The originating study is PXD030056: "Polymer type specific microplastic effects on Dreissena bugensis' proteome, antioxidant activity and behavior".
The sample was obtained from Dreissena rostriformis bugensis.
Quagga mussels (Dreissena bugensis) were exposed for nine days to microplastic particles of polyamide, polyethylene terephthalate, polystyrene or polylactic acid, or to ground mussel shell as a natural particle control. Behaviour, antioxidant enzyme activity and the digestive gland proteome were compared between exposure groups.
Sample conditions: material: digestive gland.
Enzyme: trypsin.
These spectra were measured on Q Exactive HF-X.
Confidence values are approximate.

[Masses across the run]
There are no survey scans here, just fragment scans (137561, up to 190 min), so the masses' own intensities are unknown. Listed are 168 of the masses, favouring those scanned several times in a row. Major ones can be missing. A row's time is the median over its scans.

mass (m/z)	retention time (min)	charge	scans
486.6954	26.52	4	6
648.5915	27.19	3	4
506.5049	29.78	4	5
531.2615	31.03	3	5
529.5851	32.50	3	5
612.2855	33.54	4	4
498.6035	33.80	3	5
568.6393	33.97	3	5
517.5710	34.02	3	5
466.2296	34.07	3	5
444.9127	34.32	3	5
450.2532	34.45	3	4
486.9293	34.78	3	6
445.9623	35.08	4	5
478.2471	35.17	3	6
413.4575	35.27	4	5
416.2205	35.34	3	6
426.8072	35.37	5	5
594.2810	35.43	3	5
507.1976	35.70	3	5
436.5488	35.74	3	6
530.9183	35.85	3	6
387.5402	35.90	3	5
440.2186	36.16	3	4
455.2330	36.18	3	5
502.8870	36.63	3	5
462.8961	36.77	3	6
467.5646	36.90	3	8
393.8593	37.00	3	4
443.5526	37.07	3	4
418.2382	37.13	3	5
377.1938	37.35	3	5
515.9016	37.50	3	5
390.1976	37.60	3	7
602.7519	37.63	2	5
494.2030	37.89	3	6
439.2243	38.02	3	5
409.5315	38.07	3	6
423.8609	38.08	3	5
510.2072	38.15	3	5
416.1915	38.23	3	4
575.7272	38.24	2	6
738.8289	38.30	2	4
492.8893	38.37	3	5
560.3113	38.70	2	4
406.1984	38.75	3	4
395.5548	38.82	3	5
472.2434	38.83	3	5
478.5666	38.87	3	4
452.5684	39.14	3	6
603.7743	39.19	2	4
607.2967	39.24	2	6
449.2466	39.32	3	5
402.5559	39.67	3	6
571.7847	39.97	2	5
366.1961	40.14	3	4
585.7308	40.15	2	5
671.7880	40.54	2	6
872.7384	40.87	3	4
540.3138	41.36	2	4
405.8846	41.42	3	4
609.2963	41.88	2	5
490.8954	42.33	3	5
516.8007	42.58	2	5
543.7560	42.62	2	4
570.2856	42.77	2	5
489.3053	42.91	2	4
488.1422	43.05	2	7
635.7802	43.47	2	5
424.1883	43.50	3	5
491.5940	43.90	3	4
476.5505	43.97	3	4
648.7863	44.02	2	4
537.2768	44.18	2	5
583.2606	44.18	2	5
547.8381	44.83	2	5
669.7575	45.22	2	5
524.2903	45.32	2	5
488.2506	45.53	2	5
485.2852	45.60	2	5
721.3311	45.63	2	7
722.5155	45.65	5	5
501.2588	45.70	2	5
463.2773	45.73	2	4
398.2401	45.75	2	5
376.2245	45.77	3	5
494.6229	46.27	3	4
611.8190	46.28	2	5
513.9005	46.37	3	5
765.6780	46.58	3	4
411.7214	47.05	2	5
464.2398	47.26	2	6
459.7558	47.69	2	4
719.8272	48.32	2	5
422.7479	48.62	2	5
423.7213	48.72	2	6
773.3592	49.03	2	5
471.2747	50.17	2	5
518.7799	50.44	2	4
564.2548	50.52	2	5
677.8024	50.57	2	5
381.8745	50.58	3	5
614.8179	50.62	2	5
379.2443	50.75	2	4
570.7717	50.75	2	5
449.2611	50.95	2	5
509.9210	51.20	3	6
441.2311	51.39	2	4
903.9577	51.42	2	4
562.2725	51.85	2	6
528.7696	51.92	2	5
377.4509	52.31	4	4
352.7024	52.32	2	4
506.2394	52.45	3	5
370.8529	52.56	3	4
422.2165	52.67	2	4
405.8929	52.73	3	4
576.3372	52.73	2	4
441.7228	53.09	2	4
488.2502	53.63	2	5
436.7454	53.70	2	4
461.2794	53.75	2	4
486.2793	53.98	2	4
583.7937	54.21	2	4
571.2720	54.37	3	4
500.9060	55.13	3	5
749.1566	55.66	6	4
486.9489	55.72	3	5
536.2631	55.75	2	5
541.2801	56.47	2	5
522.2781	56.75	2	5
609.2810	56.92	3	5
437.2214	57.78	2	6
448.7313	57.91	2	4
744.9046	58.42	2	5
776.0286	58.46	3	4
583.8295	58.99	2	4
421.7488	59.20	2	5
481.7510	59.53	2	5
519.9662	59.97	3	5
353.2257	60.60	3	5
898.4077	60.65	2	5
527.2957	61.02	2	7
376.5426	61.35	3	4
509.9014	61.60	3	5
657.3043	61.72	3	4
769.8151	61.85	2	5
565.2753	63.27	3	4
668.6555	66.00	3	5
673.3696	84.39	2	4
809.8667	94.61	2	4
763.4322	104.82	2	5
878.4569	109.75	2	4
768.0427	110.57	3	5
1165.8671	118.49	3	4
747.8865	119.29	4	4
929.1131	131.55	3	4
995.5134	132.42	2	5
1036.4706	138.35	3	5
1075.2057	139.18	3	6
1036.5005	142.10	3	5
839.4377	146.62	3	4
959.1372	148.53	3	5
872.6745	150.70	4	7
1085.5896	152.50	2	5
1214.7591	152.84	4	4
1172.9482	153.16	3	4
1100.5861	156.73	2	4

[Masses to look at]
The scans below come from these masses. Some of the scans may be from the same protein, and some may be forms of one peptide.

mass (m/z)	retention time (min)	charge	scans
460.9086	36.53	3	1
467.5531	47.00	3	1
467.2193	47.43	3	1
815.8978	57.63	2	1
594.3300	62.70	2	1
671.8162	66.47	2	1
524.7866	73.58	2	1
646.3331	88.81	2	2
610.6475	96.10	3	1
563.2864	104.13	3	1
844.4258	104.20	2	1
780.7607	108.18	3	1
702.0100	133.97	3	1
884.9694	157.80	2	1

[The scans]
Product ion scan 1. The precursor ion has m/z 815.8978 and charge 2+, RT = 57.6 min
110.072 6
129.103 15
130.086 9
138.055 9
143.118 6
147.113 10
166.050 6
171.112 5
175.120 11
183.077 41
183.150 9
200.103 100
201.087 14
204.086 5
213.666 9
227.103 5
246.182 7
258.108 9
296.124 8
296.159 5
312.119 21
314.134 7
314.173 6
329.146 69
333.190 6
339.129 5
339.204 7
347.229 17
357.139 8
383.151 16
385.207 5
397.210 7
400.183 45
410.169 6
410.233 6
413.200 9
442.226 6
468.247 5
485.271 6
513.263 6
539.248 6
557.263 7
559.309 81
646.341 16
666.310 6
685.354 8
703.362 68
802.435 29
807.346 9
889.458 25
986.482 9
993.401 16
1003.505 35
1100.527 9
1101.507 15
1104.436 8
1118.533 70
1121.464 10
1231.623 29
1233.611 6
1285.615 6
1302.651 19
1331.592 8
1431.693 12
What each peak is: 129.103 (y1-H2O+), 130.086 (y1-NH3+), 147.113 (y1+), 183.077 (b2-NH3+), 200.103 (b2+), 201.087 (internal-EA), 246.182 (y2+), 258.108 (internal-QE), 296.124 (internal-PDT-H2O), 296.159 (internal-EAI-H2O), 312.119 (b3-NH3+), 314.134 (internal-PDT), 314.173 (internal-EAI), 329.146 (b3+), 347.229 (y3+), 357.139 (internal-GSPD), 400.183 (b4+), 413.200 (internal-PDTV), 442.226 (internal-QEAI), 485.271 (a5+), 513.263 (b5+), 559.309 (y5+), 646.341 (y6+), 685.354 (y7-H2O+), 703.362 (y7+), 802.435 (y8+), 889.458 (y9+), 986.482 (y10-NH3+), 1003.505 (y10+), 1100.527 (y11-H2O+), 1101.507 (y11-NH3+), 1118.533 (y11+), 1231.623 (y12+), 1285.615 (y13-NH3+), 1302.651 (y13+), 1431.693 (y14+)
Putative peptide: AQEAIDNSVGSPDTVK
Conf.: almost certain
Alternative assignments: -

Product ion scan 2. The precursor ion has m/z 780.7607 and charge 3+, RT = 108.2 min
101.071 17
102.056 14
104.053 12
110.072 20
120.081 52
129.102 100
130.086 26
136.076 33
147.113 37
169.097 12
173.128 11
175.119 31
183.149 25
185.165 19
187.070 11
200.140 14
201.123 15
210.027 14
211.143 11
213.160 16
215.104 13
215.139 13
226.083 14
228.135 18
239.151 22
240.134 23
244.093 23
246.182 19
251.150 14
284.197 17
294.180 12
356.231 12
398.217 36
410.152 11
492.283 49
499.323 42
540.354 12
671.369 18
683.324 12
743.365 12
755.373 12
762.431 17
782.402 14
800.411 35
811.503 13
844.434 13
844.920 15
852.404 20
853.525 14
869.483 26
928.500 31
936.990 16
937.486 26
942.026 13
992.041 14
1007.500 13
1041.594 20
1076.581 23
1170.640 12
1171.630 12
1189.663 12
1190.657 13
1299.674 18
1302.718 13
What each peak is: 101.071 (immonium Q), 102.056 (immonium E), 104.053 (immonium M), 120.081 (b2-H2O++), 129.102 (y1-H2O+), 130.086 (y1-NH3+), 147.113 (y1+), 173.128 (y3++), 239.151 (b2-H2O+), 240.134 (b2-NH3+), 246.182 (y2+), 284.197 (internal-VLA), 356.231 (b3+), 499.323 (y5+), 540.354 (b5+), 671.369 (y7+), 762.431 (b14-NH3++), 782.402 (y8-H2O+), 800.411 (y8+), 811.503 (b8+), 844.434 (y16++), 928.500 (y9+), 1041.594 (b10+), 1170.640 (b11+), 1299.674 (b12+)
Putative peptide: KQVLALGTVMEEIKEGDGPVVK
Conf.: highly likely
Alternative assignments: -

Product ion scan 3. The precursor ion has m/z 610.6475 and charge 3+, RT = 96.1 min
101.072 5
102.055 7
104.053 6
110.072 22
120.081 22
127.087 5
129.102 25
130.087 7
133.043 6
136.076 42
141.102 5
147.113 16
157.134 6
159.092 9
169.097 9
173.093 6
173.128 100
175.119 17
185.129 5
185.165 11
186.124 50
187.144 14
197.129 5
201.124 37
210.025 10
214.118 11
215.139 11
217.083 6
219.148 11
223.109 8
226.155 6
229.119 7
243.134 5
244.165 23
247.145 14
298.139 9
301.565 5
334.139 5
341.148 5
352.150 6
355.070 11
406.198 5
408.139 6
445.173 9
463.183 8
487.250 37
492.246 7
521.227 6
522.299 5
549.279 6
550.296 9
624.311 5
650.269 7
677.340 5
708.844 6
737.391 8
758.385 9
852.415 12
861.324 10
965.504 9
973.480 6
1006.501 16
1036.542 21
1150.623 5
What each peak is: 102.055 (immonium E), 110.072 (immonium H), 129.102 (y1-H2O+), 130.087 (y1-NH3+), 136.076 (immonium Y), 147.113 (y1+), 173.128 (a2+), 201.124 (b2+), 334.139 (internal-SYT-H2O), 341.148 (internal-PNE), 352.150 (internal-SYT), 487.250 (y4+), 624.311 (y5+), 737.391 (y6+), 852.415 (y7+), 965.504 (y8+), 1036.542 (y9+)
Putative peptide: SIESYTIALDLHPNEK
Conf.: almost certain
Alternative assignments: -

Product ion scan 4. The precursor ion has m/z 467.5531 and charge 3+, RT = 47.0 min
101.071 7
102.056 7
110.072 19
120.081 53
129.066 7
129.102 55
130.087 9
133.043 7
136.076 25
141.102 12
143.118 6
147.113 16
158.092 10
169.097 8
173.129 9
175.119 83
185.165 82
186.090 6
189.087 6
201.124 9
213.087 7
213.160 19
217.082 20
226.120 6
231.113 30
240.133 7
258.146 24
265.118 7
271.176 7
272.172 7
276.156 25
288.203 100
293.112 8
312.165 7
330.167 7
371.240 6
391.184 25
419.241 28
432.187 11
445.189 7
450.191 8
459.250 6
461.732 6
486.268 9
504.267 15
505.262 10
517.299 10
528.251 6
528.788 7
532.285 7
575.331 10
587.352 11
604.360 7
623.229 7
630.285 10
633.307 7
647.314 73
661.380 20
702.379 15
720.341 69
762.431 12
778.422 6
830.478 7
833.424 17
What each peak is: 101.071 (a1+), 120.081 (immonium F), 133.043 (immonium C(cam)), 158.092 (y1-NH3+), 175.119 (y1+), 419.241 (y3+), 461.732 (y8++), 604.360 (y5+), 661.380 (y6+), 762.431 (y7+)
Putative peptide: QFDSC(cam)TGGKPFR selected as M+1
Conf.: almost certain
Alternative assignments: -

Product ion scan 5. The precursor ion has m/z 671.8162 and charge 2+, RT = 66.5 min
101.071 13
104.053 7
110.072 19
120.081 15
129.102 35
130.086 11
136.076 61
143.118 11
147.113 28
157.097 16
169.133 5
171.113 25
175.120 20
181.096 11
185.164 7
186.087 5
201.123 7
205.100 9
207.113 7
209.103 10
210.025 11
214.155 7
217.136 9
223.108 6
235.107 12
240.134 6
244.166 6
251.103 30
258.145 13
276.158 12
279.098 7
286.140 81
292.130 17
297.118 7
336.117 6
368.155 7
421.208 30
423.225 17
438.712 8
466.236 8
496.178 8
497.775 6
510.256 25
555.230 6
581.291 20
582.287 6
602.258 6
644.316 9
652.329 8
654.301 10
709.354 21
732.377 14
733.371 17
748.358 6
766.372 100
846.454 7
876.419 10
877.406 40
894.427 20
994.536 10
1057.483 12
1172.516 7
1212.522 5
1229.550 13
What each peak is: 101.071 (immonium Q), 120.081 (immonium F), 129.102 (y1-H2O+), 130.086 (y1-NH3+), 136.076 (immonium Y), 143.118 (a2+), 147.113 (y1+), 171.113 (b2+), 186.087 (internal-QG), 207.113 (internal-SF-CO), 235.107 (internal-SF), 251.103 (internal-DY-CO), 258.145 (a3+), 276.158 (y2+), 279.098 (internal-DY), 286.140 (b3+), 292.130 (internal-YQ), 336.117 (internal-GDY), 423.225 (y3+), 438.712 (y9-H2O++), 510.256 (y4+), 581.291 (y5+), 652.329 (y6+), 709.354 (y7+), 748.358 (y8-H2O+), 766.372 (y8+), 876.419 (y9-H2O+), 877.406 (y9-NH3+), 894.427 (y9+), 1057.483 (y10+), 1172.516 (y11+), 1212.522 (y12-NH3+), 1229.550 (y12+)
Putative peptide: LGDYQGGAASFEK
Conf.: almost certain
Alternative assignments: -

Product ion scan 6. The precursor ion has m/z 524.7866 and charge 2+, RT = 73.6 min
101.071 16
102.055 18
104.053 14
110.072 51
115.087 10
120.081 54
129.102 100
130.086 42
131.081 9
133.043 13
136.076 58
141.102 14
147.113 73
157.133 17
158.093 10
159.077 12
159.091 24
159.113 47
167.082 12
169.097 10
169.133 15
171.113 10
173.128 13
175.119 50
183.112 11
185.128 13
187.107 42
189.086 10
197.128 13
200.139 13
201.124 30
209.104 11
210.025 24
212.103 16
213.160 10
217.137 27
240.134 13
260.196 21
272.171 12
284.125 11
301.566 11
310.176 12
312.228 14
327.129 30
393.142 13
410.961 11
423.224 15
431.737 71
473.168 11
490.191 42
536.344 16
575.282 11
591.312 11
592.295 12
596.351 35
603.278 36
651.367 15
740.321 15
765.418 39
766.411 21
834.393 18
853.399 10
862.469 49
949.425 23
What each peak is: 129.102 (y1-H2O+), 130.086 (y1-NH3+), 136.076 (immonium Y), 147.113 (y1+), 159.113 (a2+), 169.097 (b2-H2O+), 187.107 (b2+), 260.196 (y2+), 327.129 (internal-PND), 393.142 (internal-NDY), 423.224 (y7-NH3++), 431.737 (y7++), 490.191 (internal-PNDY), 536.344 (y4+), 603.278 (internal-PNDYI), 651.367 (y5+), 765.418 (y6+), 862.469 (y7+)
Putative peptide: VSPNDYIIK
Conf.: almost certain
Alternative assignments: -

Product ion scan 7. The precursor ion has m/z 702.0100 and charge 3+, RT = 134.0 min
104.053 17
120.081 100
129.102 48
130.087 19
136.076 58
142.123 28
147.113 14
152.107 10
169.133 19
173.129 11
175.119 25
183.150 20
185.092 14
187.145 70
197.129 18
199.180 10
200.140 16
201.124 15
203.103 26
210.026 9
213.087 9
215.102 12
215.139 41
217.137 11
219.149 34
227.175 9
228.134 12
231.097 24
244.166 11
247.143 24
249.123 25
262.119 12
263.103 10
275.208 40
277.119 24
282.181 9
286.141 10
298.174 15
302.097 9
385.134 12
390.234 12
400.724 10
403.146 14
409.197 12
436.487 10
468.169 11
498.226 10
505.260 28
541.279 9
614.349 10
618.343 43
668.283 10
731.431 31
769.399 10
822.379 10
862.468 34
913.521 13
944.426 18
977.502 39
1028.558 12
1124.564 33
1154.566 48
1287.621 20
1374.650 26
What each peak is: 104.053 (immonium M), 120.081 (immonium F), 129.102 (y1-H2O+), 130.087 (y1-NH3+), 136.076 (immonium Y), 147.113 (y1+), 173.129 (internal-LS-CO), 185.092 (internal-TT-H2O), 187.145 (a2+), 197.129 (b2-H2O+), 199.180 (internal-LL-CO), 201.124 (internal-LS), 203.103 (internal-TT), 213.087 (internal-TE-H2O), 215.139 (b2+), 227.175 (internal-LL), 231.097 (internal-TE), 263.103 (internal-FD), 275.208 (y2+), 286.141 (internal-GDL), 298.174 (b3-H2O+), 302.097 (internal-EGD), 390.234 (y3+), 403.146 (internal-TEGD), 505.260 (y4+), 618.343 (y5+), 731.431 (y6+), 862.468 (y7+), 977.502 (y8+), 1124.564 (y9+), 1287.621 (y10+), 1374.650 (y11+)
Putative peptide: LTTEGDLSYFDMLLDDKK
Conf.: almost certain
Alternative assignments: -

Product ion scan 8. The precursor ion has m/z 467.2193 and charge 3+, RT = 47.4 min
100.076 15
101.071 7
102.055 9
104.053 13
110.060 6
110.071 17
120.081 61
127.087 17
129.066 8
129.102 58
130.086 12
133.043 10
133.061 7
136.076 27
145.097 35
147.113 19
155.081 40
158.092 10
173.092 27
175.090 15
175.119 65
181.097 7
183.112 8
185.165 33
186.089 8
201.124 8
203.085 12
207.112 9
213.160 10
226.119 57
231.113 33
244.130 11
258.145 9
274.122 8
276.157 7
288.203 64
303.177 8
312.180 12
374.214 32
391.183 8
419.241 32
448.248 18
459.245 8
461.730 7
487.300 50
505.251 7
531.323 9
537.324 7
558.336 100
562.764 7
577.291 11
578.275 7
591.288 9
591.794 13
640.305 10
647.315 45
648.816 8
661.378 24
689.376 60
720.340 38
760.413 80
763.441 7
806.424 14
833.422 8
What each peak is: 101.071 (a1+), 120.081 (immonium F), 133.043 (immonium C(cam)), 158.092 (y1-NH3+), 175.119 (y1+), 419.241 (y3+), 461.730 (y8++), 505.251 (y9++), 562.764 (y10++), 661.378 (y6+)
Putative peptide: QFDSC(cam)TGGKPFR
Conf.: almost certain
Alternative assignments: -

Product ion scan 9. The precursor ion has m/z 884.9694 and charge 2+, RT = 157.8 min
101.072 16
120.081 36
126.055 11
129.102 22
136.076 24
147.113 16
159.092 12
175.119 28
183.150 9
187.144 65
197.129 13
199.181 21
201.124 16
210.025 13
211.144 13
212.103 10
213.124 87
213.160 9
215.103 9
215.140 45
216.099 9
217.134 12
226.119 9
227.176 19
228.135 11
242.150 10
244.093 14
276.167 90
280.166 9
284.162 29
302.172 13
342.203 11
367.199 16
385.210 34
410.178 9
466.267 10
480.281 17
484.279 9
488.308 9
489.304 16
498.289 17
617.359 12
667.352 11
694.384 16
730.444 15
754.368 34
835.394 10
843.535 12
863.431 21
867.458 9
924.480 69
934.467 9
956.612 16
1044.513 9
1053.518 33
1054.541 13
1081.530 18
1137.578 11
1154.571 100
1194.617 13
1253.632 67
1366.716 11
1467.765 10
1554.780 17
What each peak is: 136.076 (immonium Y), 175.119 (y1+), 187.144 (a2+), 197.129 (b2-H2O+), 201.124 (internal-IS), 213.160 (internal-LV), 215.140 (b2+), 276.167 (y2+), 284.162 (b3-H2O+), 302.172 (b3+), 385.210 (b4-H2O+), 498.289 (b5-H2O+), 667.352 (y5+), 754.368 (y6+), 867.458 (y7+), 924.480 (y8+), 1053.518 (y9+), 1154.571 (y10+), 1253.632 (y11+), 1366.716 (y12+), 1467.765 (y13+), 1554.780 (y14+)
Putative peptide: TISTLVTEGLSYLDTR
Conf.: almost certain
Alternative assignments: -

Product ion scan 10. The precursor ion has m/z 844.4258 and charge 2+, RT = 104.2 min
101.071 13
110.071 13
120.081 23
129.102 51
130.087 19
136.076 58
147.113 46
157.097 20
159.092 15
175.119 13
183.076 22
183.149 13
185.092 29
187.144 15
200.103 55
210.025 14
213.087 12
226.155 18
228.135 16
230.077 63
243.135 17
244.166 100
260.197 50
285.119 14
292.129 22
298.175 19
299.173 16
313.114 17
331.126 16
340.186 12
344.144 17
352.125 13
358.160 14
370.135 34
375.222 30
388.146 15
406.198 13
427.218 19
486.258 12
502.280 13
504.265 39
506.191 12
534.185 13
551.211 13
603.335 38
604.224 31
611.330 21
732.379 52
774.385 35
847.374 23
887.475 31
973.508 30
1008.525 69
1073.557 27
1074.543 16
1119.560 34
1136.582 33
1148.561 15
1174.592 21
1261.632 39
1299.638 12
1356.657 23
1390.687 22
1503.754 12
What each peak is: 110.071 (immonium H), 136.076 (immonium Y), 157.097 (a2+), 159.092 (immonium W), 175.119 (y1+), 185.092 (b2+), 298.175 (b3+), 340.186 (internal-PLE), 427.218 (b4+), 611.330 (y5+), 774.385 (y6+), 887.475 (y7+), 1073.557 (y8+), 1174.592 (y9+), 1261.632 (y10+), 1390.687 (y11+), 1503.754 (y12+)
Putative peptide: SPLESTWLYHEIGR
Conf.: almost certain
Alternative assignments: -

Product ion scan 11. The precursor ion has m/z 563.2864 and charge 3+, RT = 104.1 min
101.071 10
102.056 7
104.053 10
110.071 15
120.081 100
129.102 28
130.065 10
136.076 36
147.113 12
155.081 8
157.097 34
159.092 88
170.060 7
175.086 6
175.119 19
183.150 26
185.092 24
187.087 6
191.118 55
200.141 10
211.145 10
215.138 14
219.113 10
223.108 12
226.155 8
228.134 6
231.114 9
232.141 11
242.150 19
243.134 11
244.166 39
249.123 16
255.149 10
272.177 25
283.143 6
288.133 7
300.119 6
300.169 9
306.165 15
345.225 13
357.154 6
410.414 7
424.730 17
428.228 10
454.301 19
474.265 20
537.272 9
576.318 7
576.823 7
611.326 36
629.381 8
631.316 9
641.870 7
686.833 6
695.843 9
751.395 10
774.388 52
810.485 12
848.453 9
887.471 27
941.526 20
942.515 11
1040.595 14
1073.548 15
The same neutral mass as scan 10, at another charge and at about the same time. Shared peaks include that scan's b2+, y1+, y5+, y6+, y7+ and y8+.
What each peak is: 102.056 (immonium E), 110.071 (immonium H), 136.076 (immonium Y), 157.097 (a2+), 159.092 (immonium W), 175.119 (y1+), 185.092 (b2+), 232.141 (y2+), 306.165 (y5++), 345.225 (y3+), 474.265 (y4+), 537.272 (y8++), 611.326 (y5+), 631.316 (y10++), 686.833 (y11-H2O++), 695.843 (y11++), 774.388 (y6+), 887.471 (y7+), 1073.548 (y8+)
Putative peptide: SPLESTWLYHEIGR
Conf.: almost certain
Alternative assignments: -

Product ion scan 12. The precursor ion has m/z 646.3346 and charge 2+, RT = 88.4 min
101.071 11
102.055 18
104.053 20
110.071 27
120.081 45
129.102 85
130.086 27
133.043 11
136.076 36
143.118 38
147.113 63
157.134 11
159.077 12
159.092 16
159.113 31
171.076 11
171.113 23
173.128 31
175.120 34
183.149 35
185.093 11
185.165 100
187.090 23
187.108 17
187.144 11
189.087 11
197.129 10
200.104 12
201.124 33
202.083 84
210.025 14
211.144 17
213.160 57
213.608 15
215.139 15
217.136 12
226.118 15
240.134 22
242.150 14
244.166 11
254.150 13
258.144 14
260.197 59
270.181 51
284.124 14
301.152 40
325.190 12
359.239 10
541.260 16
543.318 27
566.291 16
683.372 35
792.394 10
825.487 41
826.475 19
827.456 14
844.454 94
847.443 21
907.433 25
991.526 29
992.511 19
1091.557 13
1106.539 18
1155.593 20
What each peak is: 120.081 (immonium F), 175.120 (y1+), 202.083 (b2+), 284.124 (b3-NH3+), 301.152 (b3+), 359.239 (y3+), 844.454 (y8+), 991.526 (y9+)
Putative peptide: SNVFPSSVDLAR
Conf.: more likely than not
Alternative assignments: -

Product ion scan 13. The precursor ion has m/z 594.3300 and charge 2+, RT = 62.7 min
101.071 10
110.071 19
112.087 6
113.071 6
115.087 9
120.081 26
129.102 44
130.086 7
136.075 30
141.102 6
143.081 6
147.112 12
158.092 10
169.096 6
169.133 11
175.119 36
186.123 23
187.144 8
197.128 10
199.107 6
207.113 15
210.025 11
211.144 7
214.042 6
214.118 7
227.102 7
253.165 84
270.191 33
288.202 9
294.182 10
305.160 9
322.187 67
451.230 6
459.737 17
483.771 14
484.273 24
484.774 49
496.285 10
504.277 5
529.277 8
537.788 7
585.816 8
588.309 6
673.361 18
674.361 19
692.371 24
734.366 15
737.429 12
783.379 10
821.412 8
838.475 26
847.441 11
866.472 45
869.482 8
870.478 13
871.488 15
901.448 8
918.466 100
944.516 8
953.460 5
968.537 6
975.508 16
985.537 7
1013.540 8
What each peak is: 101.071 (immonium Q), 112.087 (immonium R-NH3), 120.081 (immonium F), 158.092 (y1-NH3+), 175.119 (y1+), 199.107 (internal-PE-CO), 227.102 (internal-PE), 253.165 (b2-NH3+), 270.191 (b2+), 305.160 (y2-NH3+), 322.187 (y2+), 451.230 (y3+), 459.737 (y7++), 496.285 (b4+), 529.277 (y8-NH3++), 537.788 (y8++), 585.816 (precursor-NH3++), 674.361 (y5-H2O+), 692.371 (y5+), 737.429 (b6+), 821.412 (y6+), 838.475 (a7+), 866.472 (b7+), 901.448 (y7-NH3+), 918.466 (y7+), 1013.540 (b8+)
Putative peptide: LRPELQEFR
Conf.: almost certain
Alternative assignments: -

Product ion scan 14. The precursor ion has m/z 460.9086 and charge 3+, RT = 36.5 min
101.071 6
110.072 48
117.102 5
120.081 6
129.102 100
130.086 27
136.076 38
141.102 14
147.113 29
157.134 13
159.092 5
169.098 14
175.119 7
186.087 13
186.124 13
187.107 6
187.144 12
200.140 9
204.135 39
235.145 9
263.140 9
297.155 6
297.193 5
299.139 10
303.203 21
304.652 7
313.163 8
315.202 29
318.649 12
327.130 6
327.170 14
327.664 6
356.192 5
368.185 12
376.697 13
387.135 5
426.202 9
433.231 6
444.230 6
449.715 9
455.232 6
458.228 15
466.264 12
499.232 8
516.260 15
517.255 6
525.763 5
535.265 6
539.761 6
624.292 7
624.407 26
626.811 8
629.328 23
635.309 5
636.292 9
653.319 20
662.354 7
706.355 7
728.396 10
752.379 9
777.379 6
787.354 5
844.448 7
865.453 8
What each peak is: 101.071 (immonium Q), 110.072 (immonium H), 129.102 (y1-H2O+), 130.086 (y1-NH3+), 136.076 (immonium Y), 147.113 (y1+), 169.098 (b2-NH3+), 186.087 (internal-GQ), 186.124 (b2+), 187.107 (y2-NH3+), 204.135 (y2+), 235.145 (internal-VY-CO), 263.140 (internal-VY), 297.155 (b3-NH3+), 303.203 (y3+), 318.649 (b6-NH3++), 356.192 (y6-NH3++), 368.185 (b7-NH3++), 376.697 (b7++), 426.202 (internal-VYY), 433.231 (y7++), 449.715 (b8-NH3++), 455.232 (precursor-NH3+++), 458.228 (b8++), 466.264 (y4+), 499.232 (b5-NH3+), 516.260 (b5+), 525.763 (y9-NH3++), 539.761 (b9++), 626.811 (y11++), 629.328 (y5+), 635.309 (b6-H2O+), 636.292 (b6-NH3+), 653.319 (b6+), 728.396 (y6+), 752.379 (b7+), 865.453 (y7+)
Putative peptide: KGQMAHVYYVGK
Conf.: almost certain
Alternative assignments: -

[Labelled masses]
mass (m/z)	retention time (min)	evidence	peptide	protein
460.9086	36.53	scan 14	KGQMAHVYYVGK	peptidylprolyl isomerase (A0A9D4KHZ7)
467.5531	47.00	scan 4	QFDSC(cam)TGGKPFR selected as M+1	peptidylprolyl isomerase (A0A9D4KHZ7)
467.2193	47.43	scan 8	QFDSC(cam)TGGKPFR	peptidylprolyl isomerase (A0A9D4KHZ7)
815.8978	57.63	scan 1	AQEAIDNSVGSPDTVK	Outer dynein arm-docking complex subunit 4 (A0A9D3YFQ9)
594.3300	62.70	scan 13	LRPELQEFR	Outer dynein arm-docking complex subunit 4 (A0A9D3YFQ9)
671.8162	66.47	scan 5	LGDYQGGAASFEK	Outer dynein arm-docking complex subunit 4 (A0A9D3YFQ9)
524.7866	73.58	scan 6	VSPNDYIIK	Outer dynein arm-docking complex subunit 4 (A0A9D3YFQ9)
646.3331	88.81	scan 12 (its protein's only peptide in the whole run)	SNVFPSSVDLAR (uncertain)	RanBP2-type domain-containing protein (A0A9D4CK61), if the peptide is right (rests on one peptide)
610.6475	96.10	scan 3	SIESYTIALDLHPNEK	Outer dynein arm-docking complex subunit 4 (A0A9D3YFQ9)
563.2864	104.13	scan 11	SPLESTWLYHEIGR	Outer dynein arm-docking complex subunit 4 (A0A9D3YFQ9)
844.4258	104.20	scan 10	SPLESTWLYHEIGR	Outer dynein arm-docking complex subunit 4 (A0A9D3YFQ9)
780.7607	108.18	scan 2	KQVLALGTVMEEIKEGDGPVVK	peptidylprolyl isomerase (A0A9D4KHZ7)
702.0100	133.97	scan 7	LTTEGDLSYFDMLLDDKK	Outer dynein arm-docking complex subunit 4 (A0A9D3YFQ9)
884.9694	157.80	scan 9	TISTLVTEGLSYLDTR	Outer dynein arm-docking complex subunit 4 (A0A9D3YFQ9)

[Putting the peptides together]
- Scans 1, 3, 5, 6, 7, 9, 10, 11 and 13: 8 peptides of Outer dynein arm-docking complex subunit 4 (DPMN_074632, A0A9D3YFQ9, Dreissena polymorpha). These scans cover residues 33-48, 111-119, 125-158, 219-234, 265-273, 389-402 and 447-459 of its 615 residues.
- Scans 2, 4, 8 and 14: 3 peptides of peptidylprolyl isomerase (DPMN_113710, A0A9D4KHZ7, Dreissena polymorpha). These scans cover residues 385-418 and 425-436 of its 495 residues.